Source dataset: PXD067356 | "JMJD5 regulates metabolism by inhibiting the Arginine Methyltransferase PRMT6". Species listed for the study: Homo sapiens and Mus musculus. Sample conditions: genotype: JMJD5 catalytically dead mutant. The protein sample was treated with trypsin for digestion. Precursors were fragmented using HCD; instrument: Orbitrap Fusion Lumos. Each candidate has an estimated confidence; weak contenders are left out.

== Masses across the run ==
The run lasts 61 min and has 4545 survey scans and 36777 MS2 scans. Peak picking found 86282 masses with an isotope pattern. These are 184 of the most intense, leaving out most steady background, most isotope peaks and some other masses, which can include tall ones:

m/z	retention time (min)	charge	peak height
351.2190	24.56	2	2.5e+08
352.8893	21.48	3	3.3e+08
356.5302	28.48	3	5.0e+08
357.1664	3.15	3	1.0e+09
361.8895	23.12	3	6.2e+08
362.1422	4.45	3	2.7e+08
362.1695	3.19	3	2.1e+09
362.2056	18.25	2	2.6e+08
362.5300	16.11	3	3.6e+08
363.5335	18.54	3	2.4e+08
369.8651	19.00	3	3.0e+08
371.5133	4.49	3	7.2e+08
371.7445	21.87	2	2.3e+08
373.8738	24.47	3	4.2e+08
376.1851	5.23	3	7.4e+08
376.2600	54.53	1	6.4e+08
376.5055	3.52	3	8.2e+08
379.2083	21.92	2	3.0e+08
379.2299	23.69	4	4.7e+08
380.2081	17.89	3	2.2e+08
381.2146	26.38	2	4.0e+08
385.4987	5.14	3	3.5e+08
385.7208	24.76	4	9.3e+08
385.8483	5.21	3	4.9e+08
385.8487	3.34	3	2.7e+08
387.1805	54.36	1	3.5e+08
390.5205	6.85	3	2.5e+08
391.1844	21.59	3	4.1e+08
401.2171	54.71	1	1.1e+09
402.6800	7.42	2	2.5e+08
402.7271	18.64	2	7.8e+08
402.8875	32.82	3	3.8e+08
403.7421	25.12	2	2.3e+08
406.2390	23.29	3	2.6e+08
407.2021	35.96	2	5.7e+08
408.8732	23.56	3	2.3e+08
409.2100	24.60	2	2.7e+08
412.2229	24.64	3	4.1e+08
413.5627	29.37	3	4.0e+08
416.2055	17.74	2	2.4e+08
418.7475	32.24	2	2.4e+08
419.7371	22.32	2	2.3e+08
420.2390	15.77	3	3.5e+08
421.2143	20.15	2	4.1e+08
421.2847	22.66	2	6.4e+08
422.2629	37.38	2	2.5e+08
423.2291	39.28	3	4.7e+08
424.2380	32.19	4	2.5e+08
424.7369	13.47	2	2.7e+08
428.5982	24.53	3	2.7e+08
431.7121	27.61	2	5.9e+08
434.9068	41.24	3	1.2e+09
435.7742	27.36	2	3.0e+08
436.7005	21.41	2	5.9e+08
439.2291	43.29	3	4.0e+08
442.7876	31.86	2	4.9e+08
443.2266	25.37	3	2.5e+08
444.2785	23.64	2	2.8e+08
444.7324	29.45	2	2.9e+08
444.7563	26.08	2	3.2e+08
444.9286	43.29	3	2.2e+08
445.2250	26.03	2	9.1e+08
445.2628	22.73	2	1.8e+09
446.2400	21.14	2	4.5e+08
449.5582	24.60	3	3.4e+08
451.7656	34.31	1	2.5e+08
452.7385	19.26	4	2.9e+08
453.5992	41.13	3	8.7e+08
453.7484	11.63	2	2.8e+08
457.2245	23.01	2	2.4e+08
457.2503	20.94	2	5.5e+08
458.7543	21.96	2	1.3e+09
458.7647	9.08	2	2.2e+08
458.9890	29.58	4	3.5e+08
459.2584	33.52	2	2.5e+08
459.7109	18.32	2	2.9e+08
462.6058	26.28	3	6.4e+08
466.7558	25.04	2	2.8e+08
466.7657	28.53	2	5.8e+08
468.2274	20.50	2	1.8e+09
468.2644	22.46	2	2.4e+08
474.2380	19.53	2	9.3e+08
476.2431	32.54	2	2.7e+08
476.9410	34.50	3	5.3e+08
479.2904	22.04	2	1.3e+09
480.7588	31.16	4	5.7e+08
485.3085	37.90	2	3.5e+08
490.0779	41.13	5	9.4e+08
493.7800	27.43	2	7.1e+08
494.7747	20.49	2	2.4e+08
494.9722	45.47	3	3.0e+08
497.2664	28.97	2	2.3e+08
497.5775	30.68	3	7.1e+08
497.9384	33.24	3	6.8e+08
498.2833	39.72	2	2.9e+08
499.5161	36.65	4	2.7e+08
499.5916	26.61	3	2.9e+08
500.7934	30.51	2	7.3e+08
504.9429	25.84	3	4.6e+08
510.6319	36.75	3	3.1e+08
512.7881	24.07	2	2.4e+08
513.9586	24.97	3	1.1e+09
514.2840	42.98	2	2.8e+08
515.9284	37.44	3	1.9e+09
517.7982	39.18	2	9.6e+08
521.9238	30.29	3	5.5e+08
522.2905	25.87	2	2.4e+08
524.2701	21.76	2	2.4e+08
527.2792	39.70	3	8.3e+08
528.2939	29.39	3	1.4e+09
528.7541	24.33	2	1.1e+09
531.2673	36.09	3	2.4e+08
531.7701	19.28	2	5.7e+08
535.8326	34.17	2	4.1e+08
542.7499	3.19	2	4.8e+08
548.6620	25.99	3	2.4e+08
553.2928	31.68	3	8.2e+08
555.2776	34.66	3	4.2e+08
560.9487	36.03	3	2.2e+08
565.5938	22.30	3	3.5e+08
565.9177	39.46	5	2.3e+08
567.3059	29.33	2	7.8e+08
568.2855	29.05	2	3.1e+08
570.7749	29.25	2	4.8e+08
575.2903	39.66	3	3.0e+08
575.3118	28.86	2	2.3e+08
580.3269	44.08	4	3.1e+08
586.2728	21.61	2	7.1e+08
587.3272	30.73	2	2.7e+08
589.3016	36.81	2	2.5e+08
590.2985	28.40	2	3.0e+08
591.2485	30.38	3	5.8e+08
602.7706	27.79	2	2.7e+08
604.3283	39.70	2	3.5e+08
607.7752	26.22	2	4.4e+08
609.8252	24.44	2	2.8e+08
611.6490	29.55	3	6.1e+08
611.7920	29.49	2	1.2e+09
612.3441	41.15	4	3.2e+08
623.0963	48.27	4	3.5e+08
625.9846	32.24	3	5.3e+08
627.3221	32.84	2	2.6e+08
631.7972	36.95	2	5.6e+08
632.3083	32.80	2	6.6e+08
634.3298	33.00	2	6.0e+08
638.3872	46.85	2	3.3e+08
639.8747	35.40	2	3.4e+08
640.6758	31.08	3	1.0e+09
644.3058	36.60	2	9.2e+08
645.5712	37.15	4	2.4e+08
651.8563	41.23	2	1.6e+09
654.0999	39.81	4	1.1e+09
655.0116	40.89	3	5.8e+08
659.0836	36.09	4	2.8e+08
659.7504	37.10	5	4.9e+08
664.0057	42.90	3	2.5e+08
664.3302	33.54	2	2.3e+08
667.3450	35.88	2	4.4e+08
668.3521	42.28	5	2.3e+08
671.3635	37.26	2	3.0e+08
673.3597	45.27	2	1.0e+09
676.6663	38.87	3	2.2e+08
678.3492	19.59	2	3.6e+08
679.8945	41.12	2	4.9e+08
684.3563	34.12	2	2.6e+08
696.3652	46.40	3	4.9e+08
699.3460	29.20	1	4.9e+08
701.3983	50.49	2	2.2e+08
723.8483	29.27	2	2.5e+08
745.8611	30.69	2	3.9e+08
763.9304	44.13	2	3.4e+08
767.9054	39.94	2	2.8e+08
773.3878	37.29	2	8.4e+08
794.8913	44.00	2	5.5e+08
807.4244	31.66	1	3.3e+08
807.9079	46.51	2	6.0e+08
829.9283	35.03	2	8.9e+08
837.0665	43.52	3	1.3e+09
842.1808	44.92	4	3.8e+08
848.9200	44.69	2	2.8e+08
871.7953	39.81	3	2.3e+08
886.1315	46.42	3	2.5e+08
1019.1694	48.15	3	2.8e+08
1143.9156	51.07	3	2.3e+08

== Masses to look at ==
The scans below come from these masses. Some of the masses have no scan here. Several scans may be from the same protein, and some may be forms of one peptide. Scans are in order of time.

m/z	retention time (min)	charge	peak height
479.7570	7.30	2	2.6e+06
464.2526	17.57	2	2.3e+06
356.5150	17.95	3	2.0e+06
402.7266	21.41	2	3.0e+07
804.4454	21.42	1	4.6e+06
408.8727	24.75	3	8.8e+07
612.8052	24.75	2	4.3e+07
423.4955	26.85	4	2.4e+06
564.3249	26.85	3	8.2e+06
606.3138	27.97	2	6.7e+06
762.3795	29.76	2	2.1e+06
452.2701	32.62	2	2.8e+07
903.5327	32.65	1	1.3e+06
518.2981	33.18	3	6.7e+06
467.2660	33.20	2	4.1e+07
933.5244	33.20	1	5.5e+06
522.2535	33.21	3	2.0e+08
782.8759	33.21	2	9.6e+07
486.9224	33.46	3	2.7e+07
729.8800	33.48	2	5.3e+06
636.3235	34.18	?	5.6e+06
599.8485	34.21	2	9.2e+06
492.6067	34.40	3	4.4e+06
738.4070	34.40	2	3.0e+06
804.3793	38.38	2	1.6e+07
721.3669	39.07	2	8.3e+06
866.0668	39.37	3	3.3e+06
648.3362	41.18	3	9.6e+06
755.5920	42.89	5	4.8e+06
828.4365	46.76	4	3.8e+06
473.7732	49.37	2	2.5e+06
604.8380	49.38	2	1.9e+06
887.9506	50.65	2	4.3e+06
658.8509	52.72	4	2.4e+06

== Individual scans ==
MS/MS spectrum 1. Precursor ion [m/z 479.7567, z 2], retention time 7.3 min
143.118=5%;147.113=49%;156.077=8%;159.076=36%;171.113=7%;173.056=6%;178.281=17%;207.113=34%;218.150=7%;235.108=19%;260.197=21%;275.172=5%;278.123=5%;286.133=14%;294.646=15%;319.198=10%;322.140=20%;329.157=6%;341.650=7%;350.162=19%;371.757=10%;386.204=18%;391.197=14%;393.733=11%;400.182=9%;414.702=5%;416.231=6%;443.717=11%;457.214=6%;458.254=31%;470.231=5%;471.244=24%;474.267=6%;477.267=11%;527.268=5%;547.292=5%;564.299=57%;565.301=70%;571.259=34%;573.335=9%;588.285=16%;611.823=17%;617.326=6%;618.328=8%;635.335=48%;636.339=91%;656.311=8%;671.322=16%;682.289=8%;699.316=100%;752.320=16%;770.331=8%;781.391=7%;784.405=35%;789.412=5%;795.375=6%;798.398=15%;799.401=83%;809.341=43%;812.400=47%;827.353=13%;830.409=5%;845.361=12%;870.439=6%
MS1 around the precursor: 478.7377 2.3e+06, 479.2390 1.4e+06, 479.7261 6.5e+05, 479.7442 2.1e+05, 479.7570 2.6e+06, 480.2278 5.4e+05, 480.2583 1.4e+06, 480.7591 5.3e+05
Marked peaks: -
Putative peptide: not identified

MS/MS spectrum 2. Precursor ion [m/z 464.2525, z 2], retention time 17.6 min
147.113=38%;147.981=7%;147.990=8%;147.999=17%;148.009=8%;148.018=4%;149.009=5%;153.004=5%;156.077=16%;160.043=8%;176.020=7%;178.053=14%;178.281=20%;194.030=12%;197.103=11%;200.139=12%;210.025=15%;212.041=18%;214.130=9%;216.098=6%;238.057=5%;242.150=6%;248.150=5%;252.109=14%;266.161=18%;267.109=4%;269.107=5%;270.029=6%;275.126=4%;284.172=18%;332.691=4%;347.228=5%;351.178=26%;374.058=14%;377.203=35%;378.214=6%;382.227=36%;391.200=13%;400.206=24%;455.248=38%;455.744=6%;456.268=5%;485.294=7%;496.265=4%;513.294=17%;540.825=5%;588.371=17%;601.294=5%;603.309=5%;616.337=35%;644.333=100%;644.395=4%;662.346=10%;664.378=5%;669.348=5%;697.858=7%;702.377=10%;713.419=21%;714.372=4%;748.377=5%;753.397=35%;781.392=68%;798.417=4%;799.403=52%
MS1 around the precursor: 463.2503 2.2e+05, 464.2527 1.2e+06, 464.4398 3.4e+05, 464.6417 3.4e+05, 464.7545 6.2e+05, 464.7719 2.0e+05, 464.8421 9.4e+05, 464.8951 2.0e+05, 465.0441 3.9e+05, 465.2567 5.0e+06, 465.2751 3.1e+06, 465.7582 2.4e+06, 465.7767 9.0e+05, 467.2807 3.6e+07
Marked peaks:
147.113	y1
284.172	y2
601.294	y4
714.372	y5
214.130	b2
513.294	b4
644.333	b5
781.392	b6
391.200	b6++
266.161	y2-H2O
197.103	b2-NH3
496.265	b4-NH3
616.337	a5
753.397	a6
455.248	parent-H2O++
455.744	parent-NH3++
Putative peptide: GRIWMHK
Confidence: firm, 99%
Source protein: Guanine nucleotide exchange factor C9orf72 (C9orf72, Q96LT7)

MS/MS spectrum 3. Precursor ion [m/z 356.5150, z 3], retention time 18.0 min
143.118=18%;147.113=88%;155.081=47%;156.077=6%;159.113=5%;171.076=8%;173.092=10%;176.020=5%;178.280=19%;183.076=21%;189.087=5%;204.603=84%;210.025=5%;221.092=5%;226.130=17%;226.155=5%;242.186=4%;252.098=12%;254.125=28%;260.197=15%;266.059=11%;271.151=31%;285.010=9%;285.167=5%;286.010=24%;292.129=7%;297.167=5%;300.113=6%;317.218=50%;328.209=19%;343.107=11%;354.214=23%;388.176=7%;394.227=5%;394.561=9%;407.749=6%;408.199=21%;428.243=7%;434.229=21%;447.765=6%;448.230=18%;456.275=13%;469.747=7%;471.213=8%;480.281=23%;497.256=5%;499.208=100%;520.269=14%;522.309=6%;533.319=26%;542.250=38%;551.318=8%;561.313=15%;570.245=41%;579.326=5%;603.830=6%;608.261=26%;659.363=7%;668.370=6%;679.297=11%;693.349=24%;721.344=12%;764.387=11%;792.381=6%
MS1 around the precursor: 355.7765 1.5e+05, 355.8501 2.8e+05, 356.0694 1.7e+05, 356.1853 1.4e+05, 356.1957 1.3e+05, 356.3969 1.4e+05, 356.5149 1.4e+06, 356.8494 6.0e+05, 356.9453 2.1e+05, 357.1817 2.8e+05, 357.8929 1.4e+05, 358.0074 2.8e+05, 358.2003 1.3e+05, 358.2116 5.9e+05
Marked peaks:
147.113	y1
260.197	y2
317.218	y3
159.113	y3++
480.281	y4
551.318	y5
354.214	y6++
434.229	y7++
469.747	y8++
242.186	y2-H2O
183.076	b2-H2O
343.107	b3-H2O
499.208	b4-H2O
570.245	b5-H2O
173.092	a2
292.129	int(AYG)
388.176	int(AC[+57.0215]R)
448.230	int(RAYG)
Putative peptide: EAC[+57.0215]RAYGLK
Confidence: firm, 99%
Source protein: X-ray repair cross-complementing protein 6 (XRCC6, P12956)

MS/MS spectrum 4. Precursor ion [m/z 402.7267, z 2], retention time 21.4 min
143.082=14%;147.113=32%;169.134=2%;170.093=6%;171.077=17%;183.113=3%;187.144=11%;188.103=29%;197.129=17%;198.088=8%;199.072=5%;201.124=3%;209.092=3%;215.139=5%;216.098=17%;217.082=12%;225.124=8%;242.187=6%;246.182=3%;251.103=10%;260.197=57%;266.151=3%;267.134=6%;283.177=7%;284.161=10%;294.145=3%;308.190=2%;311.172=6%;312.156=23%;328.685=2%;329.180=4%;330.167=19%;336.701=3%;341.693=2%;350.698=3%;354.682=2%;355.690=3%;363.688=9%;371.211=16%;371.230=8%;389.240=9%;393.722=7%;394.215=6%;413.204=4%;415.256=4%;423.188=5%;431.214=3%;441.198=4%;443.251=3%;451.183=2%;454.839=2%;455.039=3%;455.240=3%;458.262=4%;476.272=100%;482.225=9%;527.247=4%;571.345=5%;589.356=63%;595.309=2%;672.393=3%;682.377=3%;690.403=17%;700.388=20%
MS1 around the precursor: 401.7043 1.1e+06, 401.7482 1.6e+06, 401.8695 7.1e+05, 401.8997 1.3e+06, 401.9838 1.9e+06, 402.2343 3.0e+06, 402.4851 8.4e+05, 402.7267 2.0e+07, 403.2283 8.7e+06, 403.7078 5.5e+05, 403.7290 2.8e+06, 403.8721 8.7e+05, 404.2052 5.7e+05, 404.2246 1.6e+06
Marked peaks:
147.113	y1
260.197	y2
389.240	y3
476.272	y4
589.356	y5
690.403	y6
216.098	b2
329.180	b3
242.187	y2-H2O
371.230	y3-H2O
458.262	y4-H2O
571.345	y5-H2O
672.393	y6-H2O
336.701	y6-H2O++
198.088	b2-H2O
199.072	b2-NH3
311.172	b3-H2O
312.156	b3-NH3
527.247	b5-H2O
188.103	a2
393.722	parent-H2O++
394.215	parent-NH3++
183.113	int(LS-H2O)
187.144	int(TL-CO)
197.129	int(TL-H2O)
201.124	int(LS)
215.139	int(TL)
217.082	int(SE)
330.167	int(LSE)
431.214	int(TLSE)
443.251	int(LSEI)
Putative peptide: NTLSEIK
Confidence: firm, 99%
Source protein: E3 ubiquitin-protein ligase TRIM37 (TRIM37, O94972)

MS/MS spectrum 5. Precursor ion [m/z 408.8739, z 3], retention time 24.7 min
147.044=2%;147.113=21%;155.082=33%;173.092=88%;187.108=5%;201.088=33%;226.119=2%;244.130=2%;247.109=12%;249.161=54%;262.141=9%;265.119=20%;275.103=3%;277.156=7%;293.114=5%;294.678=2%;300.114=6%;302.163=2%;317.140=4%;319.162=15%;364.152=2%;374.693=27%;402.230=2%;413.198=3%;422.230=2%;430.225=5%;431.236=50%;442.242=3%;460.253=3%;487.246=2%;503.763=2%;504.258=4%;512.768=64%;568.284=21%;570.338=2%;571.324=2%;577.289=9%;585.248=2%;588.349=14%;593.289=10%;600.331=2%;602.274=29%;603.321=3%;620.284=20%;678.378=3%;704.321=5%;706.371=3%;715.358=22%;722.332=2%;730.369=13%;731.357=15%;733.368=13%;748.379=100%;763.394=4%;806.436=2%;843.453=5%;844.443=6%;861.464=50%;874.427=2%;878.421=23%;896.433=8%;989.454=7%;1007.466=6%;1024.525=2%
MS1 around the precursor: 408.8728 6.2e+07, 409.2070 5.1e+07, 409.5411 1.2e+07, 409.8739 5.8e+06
Marked peaks:
147.113	y1
262.141	y2
319.162	y3
588.349	y5
294.678	y5++
748.379	y6
374.693	y6++
861.464	y7
431.236	y7++
1024.525	y8
512.768	y8++
577.289	y9++
201.088	b2
364.152	b3
244.130	y2-H2O
570.338	y5-H2O
571.324	y5-NH3
730.369	y6-H2O
731.357	y6-NH3
843.453	y7-H2O
844.443	y7-NH3
422.230	y7-H2O++
503.763	y8-H2O++
504.258	y8-NH3++
568.284	y9-H2O++
173.092	a2
249.161	int(YL-CO)
265.119	int(EY-CO)
275.103	int(EY-H2O)
277.156	int(YL)
293.114	int(EY)
317.140	int(C[+57.0215]R)
430.225	int(LC[+57.0215]R)
442.242	int(RIGD)
487.246	int(C[+57.0215]RIG)
593.289	int(YLC[+57.0215]R)
Putative peptide: AEYLC[+57.0215]RIGDK
Confidence: firm, 99%
Source protein: 26S proteasome non-ATPase regulatory subunit 6 (PSMD6, Q15008)

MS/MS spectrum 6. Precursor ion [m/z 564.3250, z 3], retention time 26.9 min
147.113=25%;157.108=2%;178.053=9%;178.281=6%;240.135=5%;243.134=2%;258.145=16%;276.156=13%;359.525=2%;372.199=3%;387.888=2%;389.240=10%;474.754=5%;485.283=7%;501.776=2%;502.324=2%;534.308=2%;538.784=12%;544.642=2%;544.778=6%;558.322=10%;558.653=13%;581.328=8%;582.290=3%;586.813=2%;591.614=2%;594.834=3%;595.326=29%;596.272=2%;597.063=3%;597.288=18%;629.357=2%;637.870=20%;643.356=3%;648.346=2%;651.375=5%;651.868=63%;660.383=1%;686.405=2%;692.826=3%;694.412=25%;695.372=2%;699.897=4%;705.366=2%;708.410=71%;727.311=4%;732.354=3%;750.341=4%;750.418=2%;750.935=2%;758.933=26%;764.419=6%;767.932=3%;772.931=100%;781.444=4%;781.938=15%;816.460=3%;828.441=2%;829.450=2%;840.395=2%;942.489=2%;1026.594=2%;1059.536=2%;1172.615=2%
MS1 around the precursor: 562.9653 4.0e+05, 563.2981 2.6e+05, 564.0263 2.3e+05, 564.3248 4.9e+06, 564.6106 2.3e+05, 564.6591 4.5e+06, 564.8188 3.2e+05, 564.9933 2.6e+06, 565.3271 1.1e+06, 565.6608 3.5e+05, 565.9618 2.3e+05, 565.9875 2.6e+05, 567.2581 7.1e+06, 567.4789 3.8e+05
Marked peaks:
147.113	y1
276.156	y2
389.240	y3
502.324	y4
660.383	y11++
767.932	y13++
372.199	b3
485.283	b4
648.346	b5
705.366	b6
474.754	b8++
538.784	b9++
595.326	b10++
651.868	b11++
708.410	b12++
772.931	b13++
258.145	y2-H2O
1026.594	y9-NH3
758.933	y13-H2O++
1059.536	b9-NH3
1172.615	b10-NH3
586.813	b10-NH3++
643.356	b11-NH3++
699.897	b12-NH3++
764.419	b13-NH3++
558.322	parent-H2O+++
558.653	parent-NH3+++
243.134	int(LE)
Putative peptide: RSQIYGSRQIILEK
Confidence: firm, 99%
Source protein: X-ray repair cross-complementing protein 6 (XRCC6, P12956)

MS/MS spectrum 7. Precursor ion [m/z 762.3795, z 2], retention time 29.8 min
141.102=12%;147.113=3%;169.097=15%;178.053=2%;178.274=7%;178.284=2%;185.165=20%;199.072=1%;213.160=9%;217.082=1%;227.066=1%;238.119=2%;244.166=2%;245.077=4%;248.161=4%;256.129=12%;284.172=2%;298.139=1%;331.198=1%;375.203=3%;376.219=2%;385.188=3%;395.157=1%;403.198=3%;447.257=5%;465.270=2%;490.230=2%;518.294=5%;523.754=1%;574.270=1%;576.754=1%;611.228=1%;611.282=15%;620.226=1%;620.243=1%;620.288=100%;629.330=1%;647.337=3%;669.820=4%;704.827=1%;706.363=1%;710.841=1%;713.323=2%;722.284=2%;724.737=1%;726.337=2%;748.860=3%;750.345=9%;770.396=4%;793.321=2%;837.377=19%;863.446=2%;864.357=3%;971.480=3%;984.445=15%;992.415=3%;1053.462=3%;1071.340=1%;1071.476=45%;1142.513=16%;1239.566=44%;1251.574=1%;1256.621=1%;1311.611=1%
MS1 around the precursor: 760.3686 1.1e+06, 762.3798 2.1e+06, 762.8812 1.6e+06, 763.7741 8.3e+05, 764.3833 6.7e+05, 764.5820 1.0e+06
Marked peaks: -
Putative peptide: unassigned

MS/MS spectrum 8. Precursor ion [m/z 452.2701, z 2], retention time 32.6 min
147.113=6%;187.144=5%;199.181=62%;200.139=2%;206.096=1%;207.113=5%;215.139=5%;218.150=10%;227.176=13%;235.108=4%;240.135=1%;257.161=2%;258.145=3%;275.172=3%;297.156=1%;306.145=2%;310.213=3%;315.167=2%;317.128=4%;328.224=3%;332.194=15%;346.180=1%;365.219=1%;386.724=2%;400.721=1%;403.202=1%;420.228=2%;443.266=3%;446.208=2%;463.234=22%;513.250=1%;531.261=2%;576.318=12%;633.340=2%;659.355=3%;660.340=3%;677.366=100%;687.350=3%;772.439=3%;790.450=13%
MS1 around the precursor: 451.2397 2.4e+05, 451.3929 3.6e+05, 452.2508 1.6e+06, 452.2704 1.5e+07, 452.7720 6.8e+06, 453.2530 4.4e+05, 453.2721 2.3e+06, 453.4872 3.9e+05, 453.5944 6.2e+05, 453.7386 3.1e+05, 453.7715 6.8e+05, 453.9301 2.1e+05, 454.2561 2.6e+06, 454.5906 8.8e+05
Marked peaks:
147.113	y1
275.172	y2
332.194	y3
463.234	y4
576.318	y5
677.366	y6
790.450	y7
227.176	b2
328.224	b3
257.161	y2-H2O
258.145	y2-NH3
315.167	y3-NH3
446.208	y4-NH3
659.355	y6-H2O
660.340	y6-NH3
772.439	y7-H2O
386.724	y7-H2O++
310.213	b3-H2O
199.181	a2
443.266	parent-H2O++
187.144	int(IT-CO)
215.139	int(IT)
317.128	int(MGQ)
346.180	int(TLM)
403.202	int(TLMG)
Putative peptide: LITLMGQK
Confidence: firm, 99%
Source protein: E3 ubiquitin-protein ligase TRIM37 (TRIM37, O94972)

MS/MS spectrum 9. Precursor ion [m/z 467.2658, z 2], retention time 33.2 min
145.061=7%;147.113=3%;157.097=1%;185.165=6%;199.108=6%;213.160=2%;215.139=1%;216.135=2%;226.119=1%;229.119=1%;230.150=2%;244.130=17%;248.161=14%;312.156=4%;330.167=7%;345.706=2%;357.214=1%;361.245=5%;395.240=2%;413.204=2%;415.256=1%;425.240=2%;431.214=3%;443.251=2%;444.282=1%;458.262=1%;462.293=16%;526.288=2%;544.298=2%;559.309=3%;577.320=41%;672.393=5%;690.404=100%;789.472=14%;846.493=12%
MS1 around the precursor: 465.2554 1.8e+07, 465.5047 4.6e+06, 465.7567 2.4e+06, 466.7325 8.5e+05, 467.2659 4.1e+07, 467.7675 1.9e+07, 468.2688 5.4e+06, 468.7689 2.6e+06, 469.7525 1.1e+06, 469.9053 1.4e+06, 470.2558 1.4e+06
Marked peaks:
147.113	y1
248.161	y2
361.245	y3
462.293	y4
577.320	y5
690.404	y6
345.706	y6++
789.472	y7
395.240	y7++
846.493	y8
145.061	b2
244.130	b3
357.214	b4
230.150	y2-H2O
444.282	y4-H2O
559.309	y5-H2O
672.393	y6-H2O
226.119	b3-H2O
216.135	a3
458.262	parent-H2O++
157.097	int(GV)
185.165	int(VL-CO)
213.160	int(VL)
215.139	int(TL)
229.119	int(LD)
312.156	int(LDT-H2O)
330.167	int(LDT)
431.214	int(DTLT)
443.251	int(LDTL)
Putative peptide: SGVLDTLTK
Confidence: firm, 99%
Source protein: c-Myc-binding protein (MYCBP, Q99417)

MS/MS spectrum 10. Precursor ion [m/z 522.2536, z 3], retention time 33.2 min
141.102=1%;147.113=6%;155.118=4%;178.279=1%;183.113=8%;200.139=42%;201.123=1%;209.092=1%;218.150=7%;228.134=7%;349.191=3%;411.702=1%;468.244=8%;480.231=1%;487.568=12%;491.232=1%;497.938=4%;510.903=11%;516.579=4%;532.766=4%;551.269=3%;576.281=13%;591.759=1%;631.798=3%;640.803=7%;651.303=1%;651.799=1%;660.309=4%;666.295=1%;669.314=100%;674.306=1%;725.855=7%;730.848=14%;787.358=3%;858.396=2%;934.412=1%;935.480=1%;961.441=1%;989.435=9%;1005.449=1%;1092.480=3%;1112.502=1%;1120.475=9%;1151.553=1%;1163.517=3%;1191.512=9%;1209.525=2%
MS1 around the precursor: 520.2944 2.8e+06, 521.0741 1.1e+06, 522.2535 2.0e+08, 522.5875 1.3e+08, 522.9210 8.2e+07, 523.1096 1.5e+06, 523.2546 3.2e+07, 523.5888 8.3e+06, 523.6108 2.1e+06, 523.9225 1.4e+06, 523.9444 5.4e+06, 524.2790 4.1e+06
Marked peaks:
147.113	y1
218.150	y2
349.191	y3
480.231	y4
551.269	y5
666.295	y6
411.702	y7++
935.480	y8
468.244	y8++
532.766	y9++
1151.553	y10
576.281	y10++
640.803	y11++
669.314	y12++
725.855	y13++
228.134	b2
674.306	b12++
201.123	y2-NH3
631.798	y11-H2O++
660.309	y12-H2O++
200.139	a2
516.579	parent-NH3+++
Putative peptide: NLGESEIRDAMMAK
Confidence: firm, 99%
Source protein: 26S proteasome non-ATPase regulatory subunit 6 (PSMD6, Q15008)

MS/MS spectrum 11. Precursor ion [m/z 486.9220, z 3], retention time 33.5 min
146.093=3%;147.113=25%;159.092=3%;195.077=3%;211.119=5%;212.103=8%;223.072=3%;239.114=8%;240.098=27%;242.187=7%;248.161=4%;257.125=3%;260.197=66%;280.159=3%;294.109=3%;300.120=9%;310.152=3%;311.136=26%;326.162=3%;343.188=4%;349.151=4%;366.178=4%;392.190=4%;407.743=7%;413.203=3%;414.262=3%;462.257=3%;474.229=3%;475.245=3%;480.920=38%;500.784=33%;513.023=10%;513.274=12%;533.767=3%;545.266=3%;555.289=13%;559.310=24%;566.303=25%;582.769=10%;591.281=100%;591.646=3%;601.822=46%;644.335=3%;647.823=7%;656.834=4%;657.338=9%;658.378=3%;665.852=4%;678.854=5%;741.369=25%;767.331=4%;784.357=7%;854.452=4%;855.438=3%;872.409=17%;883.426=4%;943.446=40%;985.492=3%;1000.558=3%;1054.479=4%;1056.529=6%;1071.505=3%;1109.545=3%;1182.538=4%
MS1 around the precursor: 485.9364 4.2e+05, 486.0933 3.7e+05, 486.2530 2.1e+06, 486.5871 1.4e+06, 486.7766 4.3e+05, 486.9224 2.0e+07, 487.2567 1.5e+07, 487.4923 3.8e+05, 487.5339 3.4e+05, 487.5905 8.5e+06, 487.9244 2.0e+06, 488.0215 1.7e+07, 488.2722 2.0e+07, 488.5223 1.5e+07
Marked peaks:
147.113	y1
260.197	y2
462.257	y4
559.310	y5
280.159	y5++
658.378	y6
407.743	y7++
1000.558	y8
500.784	y8++
566.303	y9++
601.822	y10++
665.852	y11++
257.125	b2
656.834	b11++
242.187	y2-H2O
657.338	y11-NH3++
239.114	b2-H2O
240.098	b2-NH3
310.152	b3-H2O
311.136	b3-NH3
784.357	b6-NH3
392.190	b6-H2O++
883.426	b7-NH3
533.767	b9-H2O++
1182.538	b10-NH3
591.281	b10-H2O++
647.823	b11-H2O++
480.920	parent-H2O+++
300.120	int(PSD)
343.188	int(WR)
413.203	int(PSDL)
474.229	int(MWR)
545.266	int(AMWR)
159.092	Imm-W
Putative peptide: QQAMWRVPSDLK
Confidence: firm, 99%
Source protein: E3 ubiquitin-protein ligase TRIM37 (TRIM37, O94972)

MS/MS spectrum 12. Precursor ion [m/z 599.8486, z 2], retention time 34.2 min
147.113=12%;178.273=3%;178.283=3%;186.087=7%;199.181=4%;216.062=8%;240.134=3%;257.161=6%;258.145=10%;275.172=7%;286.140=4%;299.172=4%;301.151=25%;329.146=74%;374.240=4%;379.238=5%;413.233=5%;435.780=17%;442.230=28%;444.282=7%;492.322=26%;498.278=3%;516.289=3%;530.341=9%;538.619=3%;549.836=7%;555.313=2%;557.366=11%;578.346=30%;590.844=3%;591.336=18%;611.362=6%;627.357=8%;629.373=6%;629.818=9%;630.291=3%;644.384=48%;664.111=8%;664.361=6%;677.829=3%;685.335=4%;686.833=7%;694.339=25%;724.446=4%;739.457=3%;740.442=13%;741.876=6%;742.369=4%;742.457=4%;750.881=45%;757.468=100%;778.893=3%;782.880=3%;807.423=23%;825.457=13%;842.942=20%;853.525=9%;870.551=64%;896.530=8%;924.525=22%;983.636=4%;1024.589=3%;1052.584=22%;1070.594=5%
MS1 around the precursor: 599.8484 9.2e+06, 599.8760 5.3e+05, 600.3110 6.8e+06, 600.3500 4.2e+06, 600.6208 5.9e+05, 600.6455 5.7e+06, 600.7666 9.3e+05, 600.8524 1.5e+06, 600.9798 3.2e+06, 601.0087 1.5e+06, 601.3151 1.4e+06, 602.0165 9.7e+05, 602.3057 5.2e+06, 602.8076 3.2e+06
Marked peaks:
147.113	y1
275.172	y2
374.240	y3
530.341	y4
644.384	y5
757.468	y6
379.238	y6++
870.551	y7
435.780	y7++
983.636	y8
492.322	y8++
549.836	y9++
216.062	b2
329.146	b3
442.230	b4
555.313	b5
825.457	b7
413.233	b7++
924.525	b8
1052.584	b9
257.161	y2-H2O
258.145	y2-NH3
627.357	y5-NH3
740.442	y6-NH3
853.525	y7-NH3
301.151	a3
896.530	a8
1024.589	a9
590.844	parent-H2O++
591.336	parent-NH3++
498.278	int(NRVQ)
Putative peptide: [+43.0058]-GDLLLNRVQK
Confidence: good, 90%
Source protein: 26S proteasome non-ATPase regulatory subunit 6 (PSMD6, Q15008)

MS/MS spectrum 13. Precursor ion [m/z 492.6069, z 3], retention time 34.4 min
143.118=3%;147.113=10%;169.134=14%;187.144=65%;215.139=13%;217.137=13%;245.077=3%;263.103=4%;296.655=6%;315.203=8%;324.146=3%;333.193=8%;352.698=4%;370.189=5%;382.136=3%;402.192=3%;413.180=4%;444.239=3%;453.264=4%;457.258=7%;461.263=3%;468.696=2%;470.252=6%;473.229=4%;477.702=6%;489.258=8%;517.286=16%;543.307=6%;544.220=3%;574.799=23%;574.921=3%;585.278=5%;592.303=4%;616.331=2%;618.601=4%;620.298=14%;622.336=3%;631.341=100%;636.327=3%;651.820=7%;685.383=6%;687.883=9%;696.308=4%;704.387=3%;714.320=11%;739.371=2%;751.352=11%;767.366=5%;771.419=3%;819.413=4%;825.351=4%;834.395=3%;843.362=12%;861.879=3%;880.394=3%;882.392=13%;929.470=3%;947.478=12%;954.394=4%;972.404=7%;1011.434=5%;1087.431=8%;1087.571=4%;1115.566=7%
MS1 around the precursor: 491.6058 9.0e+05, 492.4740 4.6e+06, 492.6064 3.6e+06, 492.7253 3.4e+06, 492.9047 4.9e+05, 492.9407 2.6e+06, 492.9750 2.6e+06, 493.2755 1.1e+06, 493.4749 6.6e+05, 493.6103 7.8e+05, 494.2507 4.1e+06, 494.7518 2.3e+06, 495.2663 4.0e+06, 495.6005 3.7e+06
Marked peaks:
147.113	y1
315.203	y3
517.286	y10++
574.799	y11++
631.341	y12++
687.883	y13++
215.139	b2
622.336	y12-H2O++
187.144	a2
Putative peptide: TLLDSLRSTSSPAK
Confidence: firm, 99%
Source protein: RRP12-like protein (RRP12, Q5JTH9)

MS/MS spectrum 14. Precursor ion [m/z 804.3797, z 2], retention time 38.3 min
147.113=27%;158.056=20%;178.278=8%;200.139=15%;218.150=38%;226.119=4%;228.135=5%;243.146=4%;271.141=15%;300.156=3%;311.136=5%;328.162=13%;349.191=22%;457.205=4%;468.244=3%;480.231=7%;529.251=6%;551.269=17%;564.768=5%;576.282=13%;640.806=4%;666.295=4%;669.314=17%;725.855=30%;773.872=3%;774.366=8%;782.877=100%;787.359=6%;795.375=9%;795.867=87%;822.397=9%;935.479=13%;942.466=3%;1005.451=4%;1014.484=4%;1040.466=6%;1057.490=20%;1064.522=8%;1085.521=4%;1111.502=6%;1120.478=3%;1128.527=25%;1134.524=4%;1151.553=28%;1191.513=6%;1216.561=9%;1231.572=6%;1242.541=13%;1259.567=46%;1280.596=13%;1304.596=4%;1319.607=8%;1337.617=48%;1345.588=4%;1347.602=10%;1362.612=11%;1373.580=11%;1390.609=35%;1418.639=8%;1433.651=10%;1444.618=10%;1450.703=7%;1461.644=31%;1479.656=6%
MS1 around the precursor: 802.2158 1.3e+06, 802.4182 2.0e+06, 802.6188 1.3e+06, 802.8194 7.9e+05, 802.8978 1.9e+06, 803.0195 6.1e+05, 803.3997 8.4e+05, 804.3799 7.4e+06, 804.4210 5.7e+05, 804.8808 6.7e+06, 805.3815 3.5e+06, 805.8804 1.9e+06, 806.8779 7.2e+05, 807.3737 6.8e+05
Compared with scan 10, the neutral mass is about 43.01 Da heavier. The peaks in common include scan 10's y6, y8, y8++, y10, y10++, y11++, y12++ and y13++. Moved by the same mass: scan 10's b2 to 271.141.
Marked peaks:
147.113	y1
218.150	y2
349.191	y3
480.231	y4
551.269	y5
666.295	y6
822.397	y7
935.479	y8
468.244	y8++
1064.522	y9
1151.553	y10
576.282	y10++
1280.596	y11
640.806	y11++
1337.617	y12
669.314	y12++
1450.703	y13
725.855	y13++
158.056	b1
271.141	b2
328.162	b3
457.205	b4
942.466	b8
1057.490	b9
529.251	b9++
1128.527	b10
564.768	b10++
1259.567	b11
1390.609	b12
1461.644	b13
200.139	y2-H2O
1134.524	y10-NH3
1319.607	y12-H2O
311.136	b3-NH3
1040.466	b9-NH3
1111.502	b10-NH3
1242.541	b11-NH3
1373.580	b12-NH3
1444.618	b13-NH3
243.146	a2
1231.572	a11
1362.612	a12
1433.651	a13
795.375	parent-H2O++
795.867	parent-NH3++
300.156	int(LGE)
Putative peptide: [+43.0058]-NLGESEIRDAMMAK
Confidence: fair, 80%
Other possibilities: something else (speculative, 20%)
Source protein: 26S proteasome non-ATPase regulatory subunit 6 (PSMD6, Q15008), if the peptide is right

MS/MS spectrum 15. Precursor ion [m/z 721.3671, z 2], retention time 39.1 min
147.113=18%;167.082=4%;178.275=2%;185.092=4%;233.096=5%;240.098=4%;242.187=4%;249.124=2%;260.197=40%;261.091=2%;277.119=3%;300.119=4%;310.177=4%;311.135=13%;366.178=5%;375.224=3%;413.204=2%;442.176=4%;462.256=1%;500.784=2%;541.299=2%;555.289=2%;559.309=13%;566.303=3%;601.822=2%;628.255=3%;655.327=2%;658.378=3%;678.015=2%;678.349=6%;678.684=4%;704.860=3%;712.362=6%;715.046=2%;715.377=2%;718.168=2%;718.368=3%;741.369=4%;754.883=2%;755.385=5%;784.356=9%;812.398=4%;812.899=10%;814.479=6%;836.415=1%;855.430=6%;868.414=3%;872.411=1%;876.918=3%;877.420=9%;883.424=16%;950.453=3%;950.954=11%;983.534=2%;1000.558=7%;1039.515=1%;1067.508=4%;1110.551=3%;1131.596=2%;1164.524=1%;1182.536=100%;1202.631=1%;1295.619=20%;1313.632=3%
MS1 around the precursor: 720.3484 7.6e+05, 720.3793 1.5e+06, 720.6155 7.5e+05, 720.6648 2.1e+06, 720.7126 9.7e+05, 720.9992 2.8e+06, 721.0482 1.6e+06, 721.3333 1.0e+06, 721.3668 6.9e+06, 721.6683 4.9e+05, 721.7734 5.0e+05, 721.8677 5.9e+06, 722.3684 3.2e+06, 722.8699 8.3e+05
Relative to scan 11, the neutral mass is about 17.02 Da lighter. Recurring here: scan 11's y2, y4, y5, y6, y8, y8++, y9++ and y10++. Moved by the same mass: that scan's b2 to 240.098.
Marked peaks:
147.113	y1
260.197	y2
375.224	y3
462.256	y4
559.309	y5
658.378	y6
814.479	y7
1000.558	y8
500.784	y8++
1131.596	y9
566.303	y9++
1202.631	y10
601.822	y10++
240.098	b2
311.135	b3
442.176	b4
628.255	b5
784.356	b6
883.424	b7
1067.508	b9
1182.536	b10
1295.619	b11
242.187	y2-H2O
541.299	y5-H2O
983.534	y8-NH3
1164.524	b10-H2O
855.430	a7
1039.515	a9
712.362	parent-H2O++
167.082	int(PS-H2O)
185.092	int(PS)
300.119	int(PSD)
413.204	int(PSDL)
Putative peptide: [-17.0265]-QQAMWRVPSDLK
Confidence: firm, 99%
Source protein: E3 ubiquitin-protein ligase TRIM37 (TRIM37, O94972)

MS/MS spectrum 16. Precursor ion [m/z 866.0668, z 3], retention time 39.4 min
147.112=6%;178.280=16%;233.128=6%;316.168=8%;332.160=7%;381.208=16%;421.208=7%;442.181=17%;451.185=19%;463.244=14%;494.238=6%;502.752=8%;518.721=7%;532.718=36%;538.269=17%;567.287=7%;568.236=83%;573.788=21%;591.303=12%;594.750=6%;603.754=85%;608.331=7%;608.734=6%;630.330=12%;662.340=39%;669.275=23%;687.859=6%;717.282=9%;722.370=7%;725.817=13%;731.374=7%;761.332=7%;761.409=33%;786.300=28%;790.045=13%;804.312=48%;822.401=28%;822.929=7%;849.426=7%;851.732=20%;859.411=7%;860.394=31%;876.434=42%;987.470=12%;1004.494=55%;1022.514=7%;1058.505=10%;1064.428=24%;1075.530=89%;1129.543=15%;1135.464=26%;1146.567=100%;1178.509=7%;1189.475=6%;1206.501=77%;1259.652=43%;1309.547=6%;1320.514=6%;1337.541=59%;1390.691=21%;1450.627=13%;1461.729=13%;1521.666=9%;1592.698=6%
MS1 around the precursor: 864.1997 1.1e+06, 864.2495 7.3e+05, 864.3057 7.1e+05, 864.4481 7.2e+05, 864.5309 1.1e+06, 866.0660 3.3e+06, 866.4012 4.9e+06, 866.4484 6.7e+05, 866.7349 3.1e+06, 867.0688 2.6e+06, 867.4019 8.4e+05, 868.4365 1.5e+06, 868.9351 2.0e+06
Marked peaks:
147.112	y1
463.244	y3
591.303	y4
662.340	y5
761.409	y6
381.208	y6++
876.434	y7
1004.494	y8
502.752	y8++
1075.530	y9
538.269	y9++
1146.567	y10
573.788	y10++
1259.652	y11
630.330	y11++
1390.691	y12
1461.729	y13
731.374	y13++
717.282	b6
804.312	b7
451.185	b8++
1064.428	b9
532.718	b9++
1135.464	b10
568.236	b10++
1206.501	b11
603.754	b11++
1337.541	b12
669.275	b12++
1450.627	b13
725.817	b13++
1521.666	b14
761.332	b14++
1592.698	b15
859.411	y7-NH3
987.470	y8-NH3
494.238	y8-NH3++
1058.505	y9-NH3
1129.543	y10-NH3
722.370	y13-H2O++
786.300	b7-H2O
442.181	b8-H2O++
1189.475	b11-NH3
594.750	b11-H2O++
1320.514	b12-NH3
1178.509	a11
1309.547	a12
860.394	parent-NH3+++
316.168	int(AML)
332.160	int(PYA)
Putative peptide: [+43.0058]-ADRDESSPYAAMLAAQDVAQRC[+57.0215]K
Confidence: speculative, 35%
Other possibilities: something else (fair, 65%)
Source protein: Small ribosomal subunit protein uS11 (RPS14, P62263), if the peptide is right

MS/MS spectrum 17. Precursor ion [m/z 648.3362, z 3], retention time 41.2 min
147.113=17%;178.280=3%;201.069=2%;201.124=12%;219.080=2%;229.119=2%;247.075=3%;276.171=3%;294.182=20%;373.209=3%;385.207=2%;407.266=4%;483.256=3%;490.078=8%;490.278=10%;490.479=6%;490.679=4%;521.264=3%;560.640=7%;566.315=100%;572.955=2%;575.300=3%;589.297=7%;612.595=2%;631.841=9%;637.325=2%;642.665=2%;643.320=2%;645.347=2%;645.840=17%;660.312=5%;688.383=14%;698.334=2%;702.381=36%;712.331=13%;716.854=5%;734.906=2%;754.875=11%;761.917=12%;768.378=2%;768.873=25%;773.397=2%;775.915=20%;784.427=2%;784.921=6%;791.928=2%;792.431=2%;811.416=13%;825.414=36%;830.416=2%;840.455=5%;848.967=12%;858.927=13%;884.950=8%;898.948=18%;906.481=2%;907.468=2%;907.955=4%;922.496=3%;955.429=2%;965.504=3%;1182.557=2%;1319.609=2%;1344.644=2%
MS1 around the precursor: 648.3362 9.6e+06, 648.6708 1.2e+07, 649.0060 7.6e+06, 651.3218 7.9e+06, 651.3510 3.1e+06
Marked peaks:
147.113	y1
294.182	y2
407.266	y3
848.967	y15++
566.315	y15+++
906.481	y16++
247.075	b2
712.331	b13++
768.873	b14++
825.414	b15++
898.948	b16++
276.171	y2-H2O
734.906	y13-NH3++
791.928	y14-NH3++
840.455	y15-NH3++
219.080	a2
642.665	parent-NH3+++
792.431	y14-NH3++ isotope
Putative peptide: MDPNTGRSRGFGFILFK
Confidence: good, 90%
Source protein: Heterogeneous nuclear ribonucleoprotein A/B (HNRNPAB, Q99729)

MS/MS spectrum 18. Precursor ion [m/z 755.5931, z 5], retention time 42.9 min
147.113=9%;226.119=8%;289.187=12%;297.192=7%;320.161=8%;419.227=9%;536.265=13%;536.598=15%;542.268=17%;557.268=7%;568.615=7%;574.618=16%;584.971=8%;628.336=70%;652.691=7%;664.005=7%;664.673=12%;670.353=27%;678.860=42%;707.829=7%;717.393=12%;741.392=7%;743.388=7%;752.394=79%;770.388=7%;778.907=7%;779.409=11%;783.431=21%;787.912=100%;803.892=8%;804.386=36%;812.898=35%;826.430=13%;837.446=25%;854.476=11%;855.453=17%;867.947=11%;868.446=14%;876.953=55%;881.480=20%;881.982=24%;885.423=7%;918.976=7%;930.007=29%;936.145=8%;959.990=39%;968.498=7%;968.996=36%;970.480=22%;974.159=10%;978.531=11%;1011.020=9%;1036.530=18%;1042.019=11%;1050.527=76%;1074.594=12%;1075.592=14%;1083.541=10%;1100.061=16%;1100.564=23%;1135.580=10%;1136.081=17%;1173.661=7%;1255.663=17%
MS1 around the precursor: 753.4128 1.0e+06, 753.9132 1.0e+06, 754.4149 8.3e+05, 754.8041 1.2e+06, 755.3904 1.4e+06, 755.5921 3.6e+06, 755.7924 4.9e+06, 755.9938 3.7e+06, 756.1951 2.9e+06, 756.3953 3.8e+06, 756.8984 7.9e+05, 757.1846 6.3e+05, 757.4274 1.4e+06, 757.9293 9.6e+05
Marked peaks:
147.113	y1
1074.594	y10
1173.661	y11
881.480	y16++
930.007	y17++
978.531	y18++
652.691	y18+++
1075.592	y20++
717.393	y20+++
707.829	b12++
812.898	b14++
542.268	b14+++
574.618	b15+++
974.159	b26+++
803.892	b14-H2O++
804.386	b14-NH3++
320.161	int(VGY)
881.982	y16++ isotope
Putative peptide: QYISSHNSVFNHPLPPPPPVTYQVGYGHLSTLVK
Confidence: good, 90%
Source protein: Cyclin-T2 (CCNT2, O60583)

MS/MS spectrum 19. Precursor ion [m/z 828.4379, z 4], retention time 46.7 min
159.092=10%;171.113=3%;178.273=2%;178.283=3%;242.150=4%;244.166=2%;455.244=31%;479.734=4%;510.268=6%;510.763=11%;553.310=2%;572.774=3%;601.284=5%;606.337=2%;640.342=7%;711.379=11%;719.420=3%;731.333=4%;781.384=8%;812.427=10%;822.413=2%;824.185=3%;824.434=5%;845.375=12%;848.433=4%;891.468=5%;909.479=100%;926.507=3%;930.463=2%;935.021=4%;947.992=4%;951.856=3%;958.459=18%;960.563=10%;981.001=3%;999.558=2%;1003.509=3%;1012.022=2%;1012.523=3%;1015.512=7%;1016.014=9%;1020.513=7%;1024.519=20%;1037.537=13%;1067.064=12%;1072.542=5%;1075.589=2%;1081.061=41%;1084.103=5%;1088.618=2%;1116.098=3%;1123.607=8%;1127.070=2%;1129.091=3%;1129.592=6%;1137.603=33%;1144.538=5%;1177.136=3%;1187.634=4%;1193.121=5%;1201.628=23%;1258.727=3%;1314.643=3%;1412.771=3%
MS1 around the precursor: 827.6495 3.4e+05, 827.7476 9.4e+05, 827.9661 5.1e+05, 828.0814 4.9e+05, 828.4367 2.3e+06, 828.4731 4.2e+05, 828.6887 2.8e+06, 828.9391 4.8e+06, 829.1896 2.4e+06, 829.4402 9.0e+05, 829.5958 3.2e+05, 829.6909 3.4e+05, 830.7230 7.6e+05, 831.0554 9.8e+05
Marked peaks: -
Putative peptide: unidentified

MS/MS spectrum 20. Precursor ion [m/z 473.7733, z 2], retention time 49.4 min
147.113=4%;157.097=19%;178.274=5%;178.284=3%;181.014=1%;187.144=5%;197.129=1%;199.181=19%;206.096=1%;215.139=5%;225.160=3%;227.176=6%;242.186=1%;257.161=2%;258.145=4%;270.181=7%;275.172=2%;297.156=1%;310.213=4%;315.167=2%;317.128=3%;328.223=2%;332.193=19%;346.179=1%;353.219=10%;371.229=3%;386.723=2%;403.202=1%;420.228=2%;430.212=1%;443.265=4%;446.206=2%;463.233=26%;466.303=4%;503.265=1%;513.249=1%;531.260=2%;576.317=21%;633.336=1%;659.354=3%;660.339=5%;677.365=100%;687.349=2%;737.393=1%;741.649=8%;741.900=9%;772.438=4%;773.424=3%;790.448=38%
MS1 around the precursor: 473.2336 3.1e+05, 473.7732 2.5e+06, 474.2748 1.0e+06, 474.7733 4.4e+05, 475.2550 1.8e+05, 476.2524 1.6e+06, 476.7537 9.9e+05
Compared with scan 8, this peptide measures about 43.01 Da heavier. Shared peaks include that scan's y1, y2, y3, y4, y5, y6 and y7. Shifted by that mass: that scan's b2 to 270.181, b3 to 371.229.
Marked peaks:
147.113	y1
275.172	y2
332.193	y3
463.233	y4
576.317	y5
677.365	y6
790.448	y7
157.097	b1
270.181	b2
371.229	b3
257.161	y2-H2O
258.145	y2-NH3
315.167	y3-NH3
446.206	y4-NH3
659.354	y6-H2O
660.339	y6-NH3
772.438	y7-H2O
773.424	y7-NH3
386.723	y7-H2O++
353.219	b3-H2O
466.303	b4-H2O
242.186	a2
187.144	int(IT-CO)
197.129	int(IT-H2O)
215.139	int(IT)
310.213	int(ITL-H2O)
317.128	int(MGQ)
328.223	int(ITL)
346.179	int(TLM)
403.202	int(TLMG)
430.212	int(LMGQ)
Putative peptide: [+43.0058]-LITLMGQK
Confidence: good, 85%
Other possibilities: something else (speculative, 15%)
Source protein: E3 ubiquitin-protein ligase TRIM37 (TRIM37, O94972)

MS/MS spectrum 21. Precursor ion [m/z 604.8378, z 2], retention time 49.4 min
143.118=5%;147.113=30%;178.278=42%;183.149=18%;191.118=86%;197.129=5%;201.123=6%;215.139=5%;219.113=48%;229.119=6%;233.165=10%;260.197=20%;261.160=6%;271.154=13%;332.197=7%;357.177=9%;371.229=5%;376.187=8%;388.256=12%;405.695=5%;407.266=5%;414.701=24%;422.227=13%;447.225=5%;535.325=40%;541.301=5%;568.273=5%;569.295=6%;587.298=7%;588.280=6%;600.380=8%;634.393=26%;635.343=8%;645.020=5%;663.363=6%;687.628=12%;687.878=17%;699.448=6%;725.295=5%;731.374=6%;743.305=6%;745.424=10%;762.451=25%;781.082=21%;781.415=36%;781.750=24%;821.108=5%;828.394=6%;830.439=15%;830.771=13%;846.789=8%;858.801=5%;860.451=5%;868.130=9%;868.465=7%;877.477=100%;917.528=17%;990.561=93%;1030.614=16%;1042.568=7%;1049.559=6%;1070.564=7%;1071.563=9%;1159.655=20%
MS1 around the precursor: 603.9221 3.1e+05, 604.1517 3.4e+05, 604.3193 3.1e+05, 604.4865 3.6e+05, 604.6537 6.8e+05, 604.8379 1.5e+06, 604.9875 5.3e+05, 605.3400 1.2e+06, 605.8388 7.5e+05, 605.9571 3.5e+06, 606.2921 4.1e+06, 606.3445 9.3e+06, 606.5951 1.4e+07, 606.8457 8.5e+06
Marked peaks:
147.113	y1
260.197	y2
388.256	y3
535.325	y4
634.393	y5
762.451	y6
877.477	y7
990.561	y8
219.113	b2
332.197	b3
447.225	b4
371.229	y3-NH3
745.424	y6-NH3
860.451	y7-NH3
191.118	a2
201.123	int(LD-CO)
229.119	int(LD)
233.165	int(FL-CO)
261.160	int(FL)
357.177	int(LDQ)
376.187	int(FLD)
Putative peptide: AFLDQVFQLK
Confidence: firm, 99%
Source protein: Guanine nucleotide exchange factor C9orf72 (C9orf72, Q96LT7)

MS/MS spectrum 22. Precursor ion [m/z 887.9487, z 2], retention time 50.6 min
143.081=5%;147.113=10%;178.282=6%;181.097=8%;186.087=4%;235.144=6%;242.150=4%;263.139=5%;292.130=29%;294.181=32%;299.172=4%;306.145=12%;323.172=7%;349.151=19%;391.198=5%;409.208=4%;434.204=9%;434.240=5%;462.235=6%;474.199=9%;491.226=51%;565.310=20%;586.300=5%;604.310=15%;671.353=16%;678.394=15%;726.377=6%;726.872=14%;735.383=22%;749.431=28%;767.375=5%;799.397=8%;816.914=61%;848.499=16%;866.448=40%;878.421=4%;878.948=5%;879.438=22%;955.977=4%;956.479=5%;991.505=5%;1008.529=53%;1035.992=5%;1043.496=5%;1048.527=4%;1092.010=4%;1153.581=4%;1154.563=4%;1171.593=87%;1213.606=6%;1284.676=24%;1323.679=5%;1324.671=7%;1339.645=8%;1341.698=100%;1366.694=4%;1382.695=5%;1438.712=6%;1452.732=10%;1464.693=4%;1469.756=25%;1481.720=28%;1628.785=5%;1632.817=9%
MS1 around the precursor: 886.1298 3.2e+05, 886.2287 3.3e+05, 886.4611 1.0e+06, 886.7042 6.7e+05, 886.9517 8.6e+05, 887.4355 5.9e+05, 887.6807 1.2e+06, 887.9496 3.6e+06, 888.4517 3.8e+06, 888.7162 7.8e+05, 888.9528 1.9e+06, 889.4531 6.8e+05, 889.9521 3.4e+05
Marked peaks:
147.113	y1
294.181	y2
409.208	y3
565.310	y4
678.394	y5
749.431	y6
848.499	y7
1008.529	y8
1171.593	y9
586.300	y9++
1284.676	y10
1341.698	y11
671.353	y11++
1469.756	y12
735.383	y12++
1632.817	y13
816.914	y13++
143.081	b1
306.145	b2
434.204	b3
491.226	b4
604.310	b5
767.375	b6
1366.694	b11
1481.720	b12
1628.785	b13
391.198	y3-H2O
991.505	y8-NH3
1153.581	y9-H2O
1154.563	y9-NH3
1323.679	y11-H2O
1324.671	y11-NH3
1452.732	y12-NH3
726.377	y12-H2O++
726.872	y12-NH3++
474.199	b4-NH3
1464.693	b12-NH3
878.948	parent-H2O++
879.438	parent-NH3++
186.087	int(QG)
292.130	int(YQ)
299.172	int(QGL)
349.151	int(YQG)
462.235	int(YQGL)
Putative peptide: [+43.0058]-VYQGLYC[+57.0215]VAIRDFK
Confidence: good, 90%
Source protein: 26S proteasome non-ATPase regulatory subunit 6 (PSMD6, Q15008)

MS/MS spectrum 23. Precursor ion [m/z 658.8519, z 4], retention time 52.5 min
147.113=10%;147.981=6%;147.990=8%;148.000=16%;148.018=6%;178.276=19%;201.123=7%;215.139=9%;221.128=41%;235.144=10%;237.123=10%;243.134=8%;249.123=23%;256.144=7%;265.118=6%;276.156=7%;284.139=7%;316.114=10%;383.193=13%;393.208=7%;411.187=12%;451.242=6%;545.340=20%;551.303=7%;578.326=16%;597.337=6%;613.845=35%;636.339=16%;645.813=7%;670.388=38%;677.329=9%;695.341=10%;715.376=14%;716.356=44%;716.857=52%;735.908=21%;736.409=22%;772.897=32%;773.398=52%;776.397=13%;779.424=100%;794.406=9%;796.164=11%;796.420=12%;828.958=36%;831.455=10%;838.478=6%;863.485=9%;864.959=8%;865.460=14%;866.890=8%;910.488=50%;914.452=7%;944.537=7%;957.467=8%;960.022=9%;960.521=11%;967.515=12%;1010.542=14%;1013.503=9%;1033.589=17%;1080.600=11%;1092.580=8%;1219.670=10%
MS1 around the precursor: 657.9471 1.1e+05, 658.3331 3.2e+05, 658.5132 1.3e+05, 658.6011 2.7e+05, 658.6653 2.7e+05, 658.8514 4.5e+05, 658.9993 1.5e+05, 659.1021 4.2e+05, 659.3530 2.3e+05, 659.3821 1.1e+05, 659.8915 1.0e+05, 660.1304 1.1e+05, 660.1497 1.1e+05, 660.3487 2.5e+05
Marked peaks:
147.113	y1
276.156	y2
545.340	y4
578.326	y9++
613.845	y10++
670.388	y11++
735.908	y12++
779.424	y13++
828.958	y14++
910.488	y15++
960.022	y16++
1010.542	y17++
249.123	b2
695.341	b6-H2O
794.406	b7-H2O
957.467	b8-H2O
221.128	a2
201.123	int(VT)
215.139	int(LE-CO)
237.123	int(TY-CO)
243.134	int(LE)
265.118	int(TY)
736.409	y12++ isotope
960.521	y16++ isotope
Putative peptide: TFVTYTVYVSMIALERPDLREK isolated at M+1
Confidence: firm, 99%
Source protein: 26S proteasome non-ATPase regulatory subunit 6 (PSMD6, Q15008)

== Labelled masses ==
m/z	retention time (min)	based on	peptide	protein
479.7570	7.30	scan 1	unassigned	-
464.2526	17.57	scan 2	GRIWMHK	C9orf72
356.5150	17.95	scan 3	EAC[+57.0215]RAYGLK	XRCC6
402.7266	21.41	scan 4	NTLSEIK	TRIM37
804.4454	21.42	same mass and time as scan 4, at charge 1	NTLSEIK	TRIM37
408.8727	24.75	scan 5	AEYLC[+57.0215]RIGDK	PSMD6
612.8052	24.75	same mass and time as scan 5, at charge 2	AEYLC[+57.0215]RIGDK	PSMD6
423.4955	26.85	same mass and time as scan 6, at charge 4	RSQIYGSRQIILEK	XRCC6
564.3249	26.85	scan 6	RSQIYGSRQIILEK	XRCC6
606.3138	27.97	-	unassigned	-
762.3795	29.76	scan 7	unassigned	-
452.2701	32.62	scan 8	LITLMGQK	TRIM37
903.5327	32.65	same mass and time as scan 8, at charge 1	LITLMGQK	TRIM37
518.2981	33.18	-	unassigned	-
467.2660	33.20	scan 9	SGVLDTLTK	MYCBP
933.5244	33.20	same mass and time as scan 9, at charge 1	SGVLDTLTK	MYCBP
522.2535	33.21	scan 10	NLGESEIRDAMMAK	PSMD6
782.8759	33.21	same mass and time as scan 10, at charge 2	NLGESEIRDAMMAK	PSMD6
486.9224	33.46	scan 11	QQAMWRVPSDLK	TRIM37
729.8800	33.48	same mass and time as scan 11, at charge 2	QQAMWRVPSDLK	TRIM37
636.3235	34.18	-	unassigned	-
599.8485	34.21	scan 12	[+43.0058]-GDLLLNRVQK	PSMD6
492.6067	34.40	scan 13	TLLDSLRSTSSPAK	RRP12
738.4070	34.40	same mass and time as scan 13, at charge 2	TLLDSLRSTSSPAK	RRP12
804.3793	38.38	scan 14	[+43.0058]-NLGESEIRDAMMAK (uncertain)	PSMD6, if the peptide is right
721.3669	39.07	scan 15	[-17.0265]-QQAMWRVPSDLK	TRIM37
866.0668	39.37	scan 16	[+43.0058]-ADRDESSPYAAMLAAQDVAQRC[+57.0215]K (only a guess)	RPS14, if the peptide is right
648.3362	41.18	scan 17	MDPNTGRSRGFGFILFK	HNRNPAB
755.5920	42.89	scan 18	QYISSHNSVFNHPLPPPPPVTYQVGYGHLSTLVK	CCNT2
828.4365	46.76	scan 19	unassigned	-
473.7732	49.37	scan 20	[+43.0058]-LITLMGQK	TRIM37
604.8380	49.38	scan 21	AFLDQVFQLK	C9orf72
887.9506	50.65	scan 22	[+43.0058]-VYQGLYC[+57.0215]VAIRDFK	PSMD6
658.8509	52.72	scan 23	TFVTYTVYVSMIALERPDLREK isolated at M+1	PSMD6

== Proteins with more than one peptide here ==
- Scans 2 and 21: 2 peptides of Guanine nucleotide exchange factor C9orf72 (C9orf72, Q96LT7). These scans cover residues 142-148 and 379-388 of its 481 residues.
- Scans 3 and 6: 2 peptides of X-ray repair cross-complementing protein 6 (XRCC6, P12956). These scans cover residues 318-331 and 583-591 of its 609 residues.
- Scans 4, 8, 11, 15 and 20: 3 peptides of E3 ubiquitin-protein ligase TRIM37 (TRIM37, O94972). These scans cover residues 201-208, 662-673 and 694-700 of its 964 residues.
- Scans 5, 10, 12, 22 and 23: 5 peptides of 26S proteasome non-ATPase regulatory subunit 6 (PSMD6, Q15008). These scans cover residues 94-117, 182-195, 218-239 and 373-382 of its 389 residues. Scan 14 may belong here too.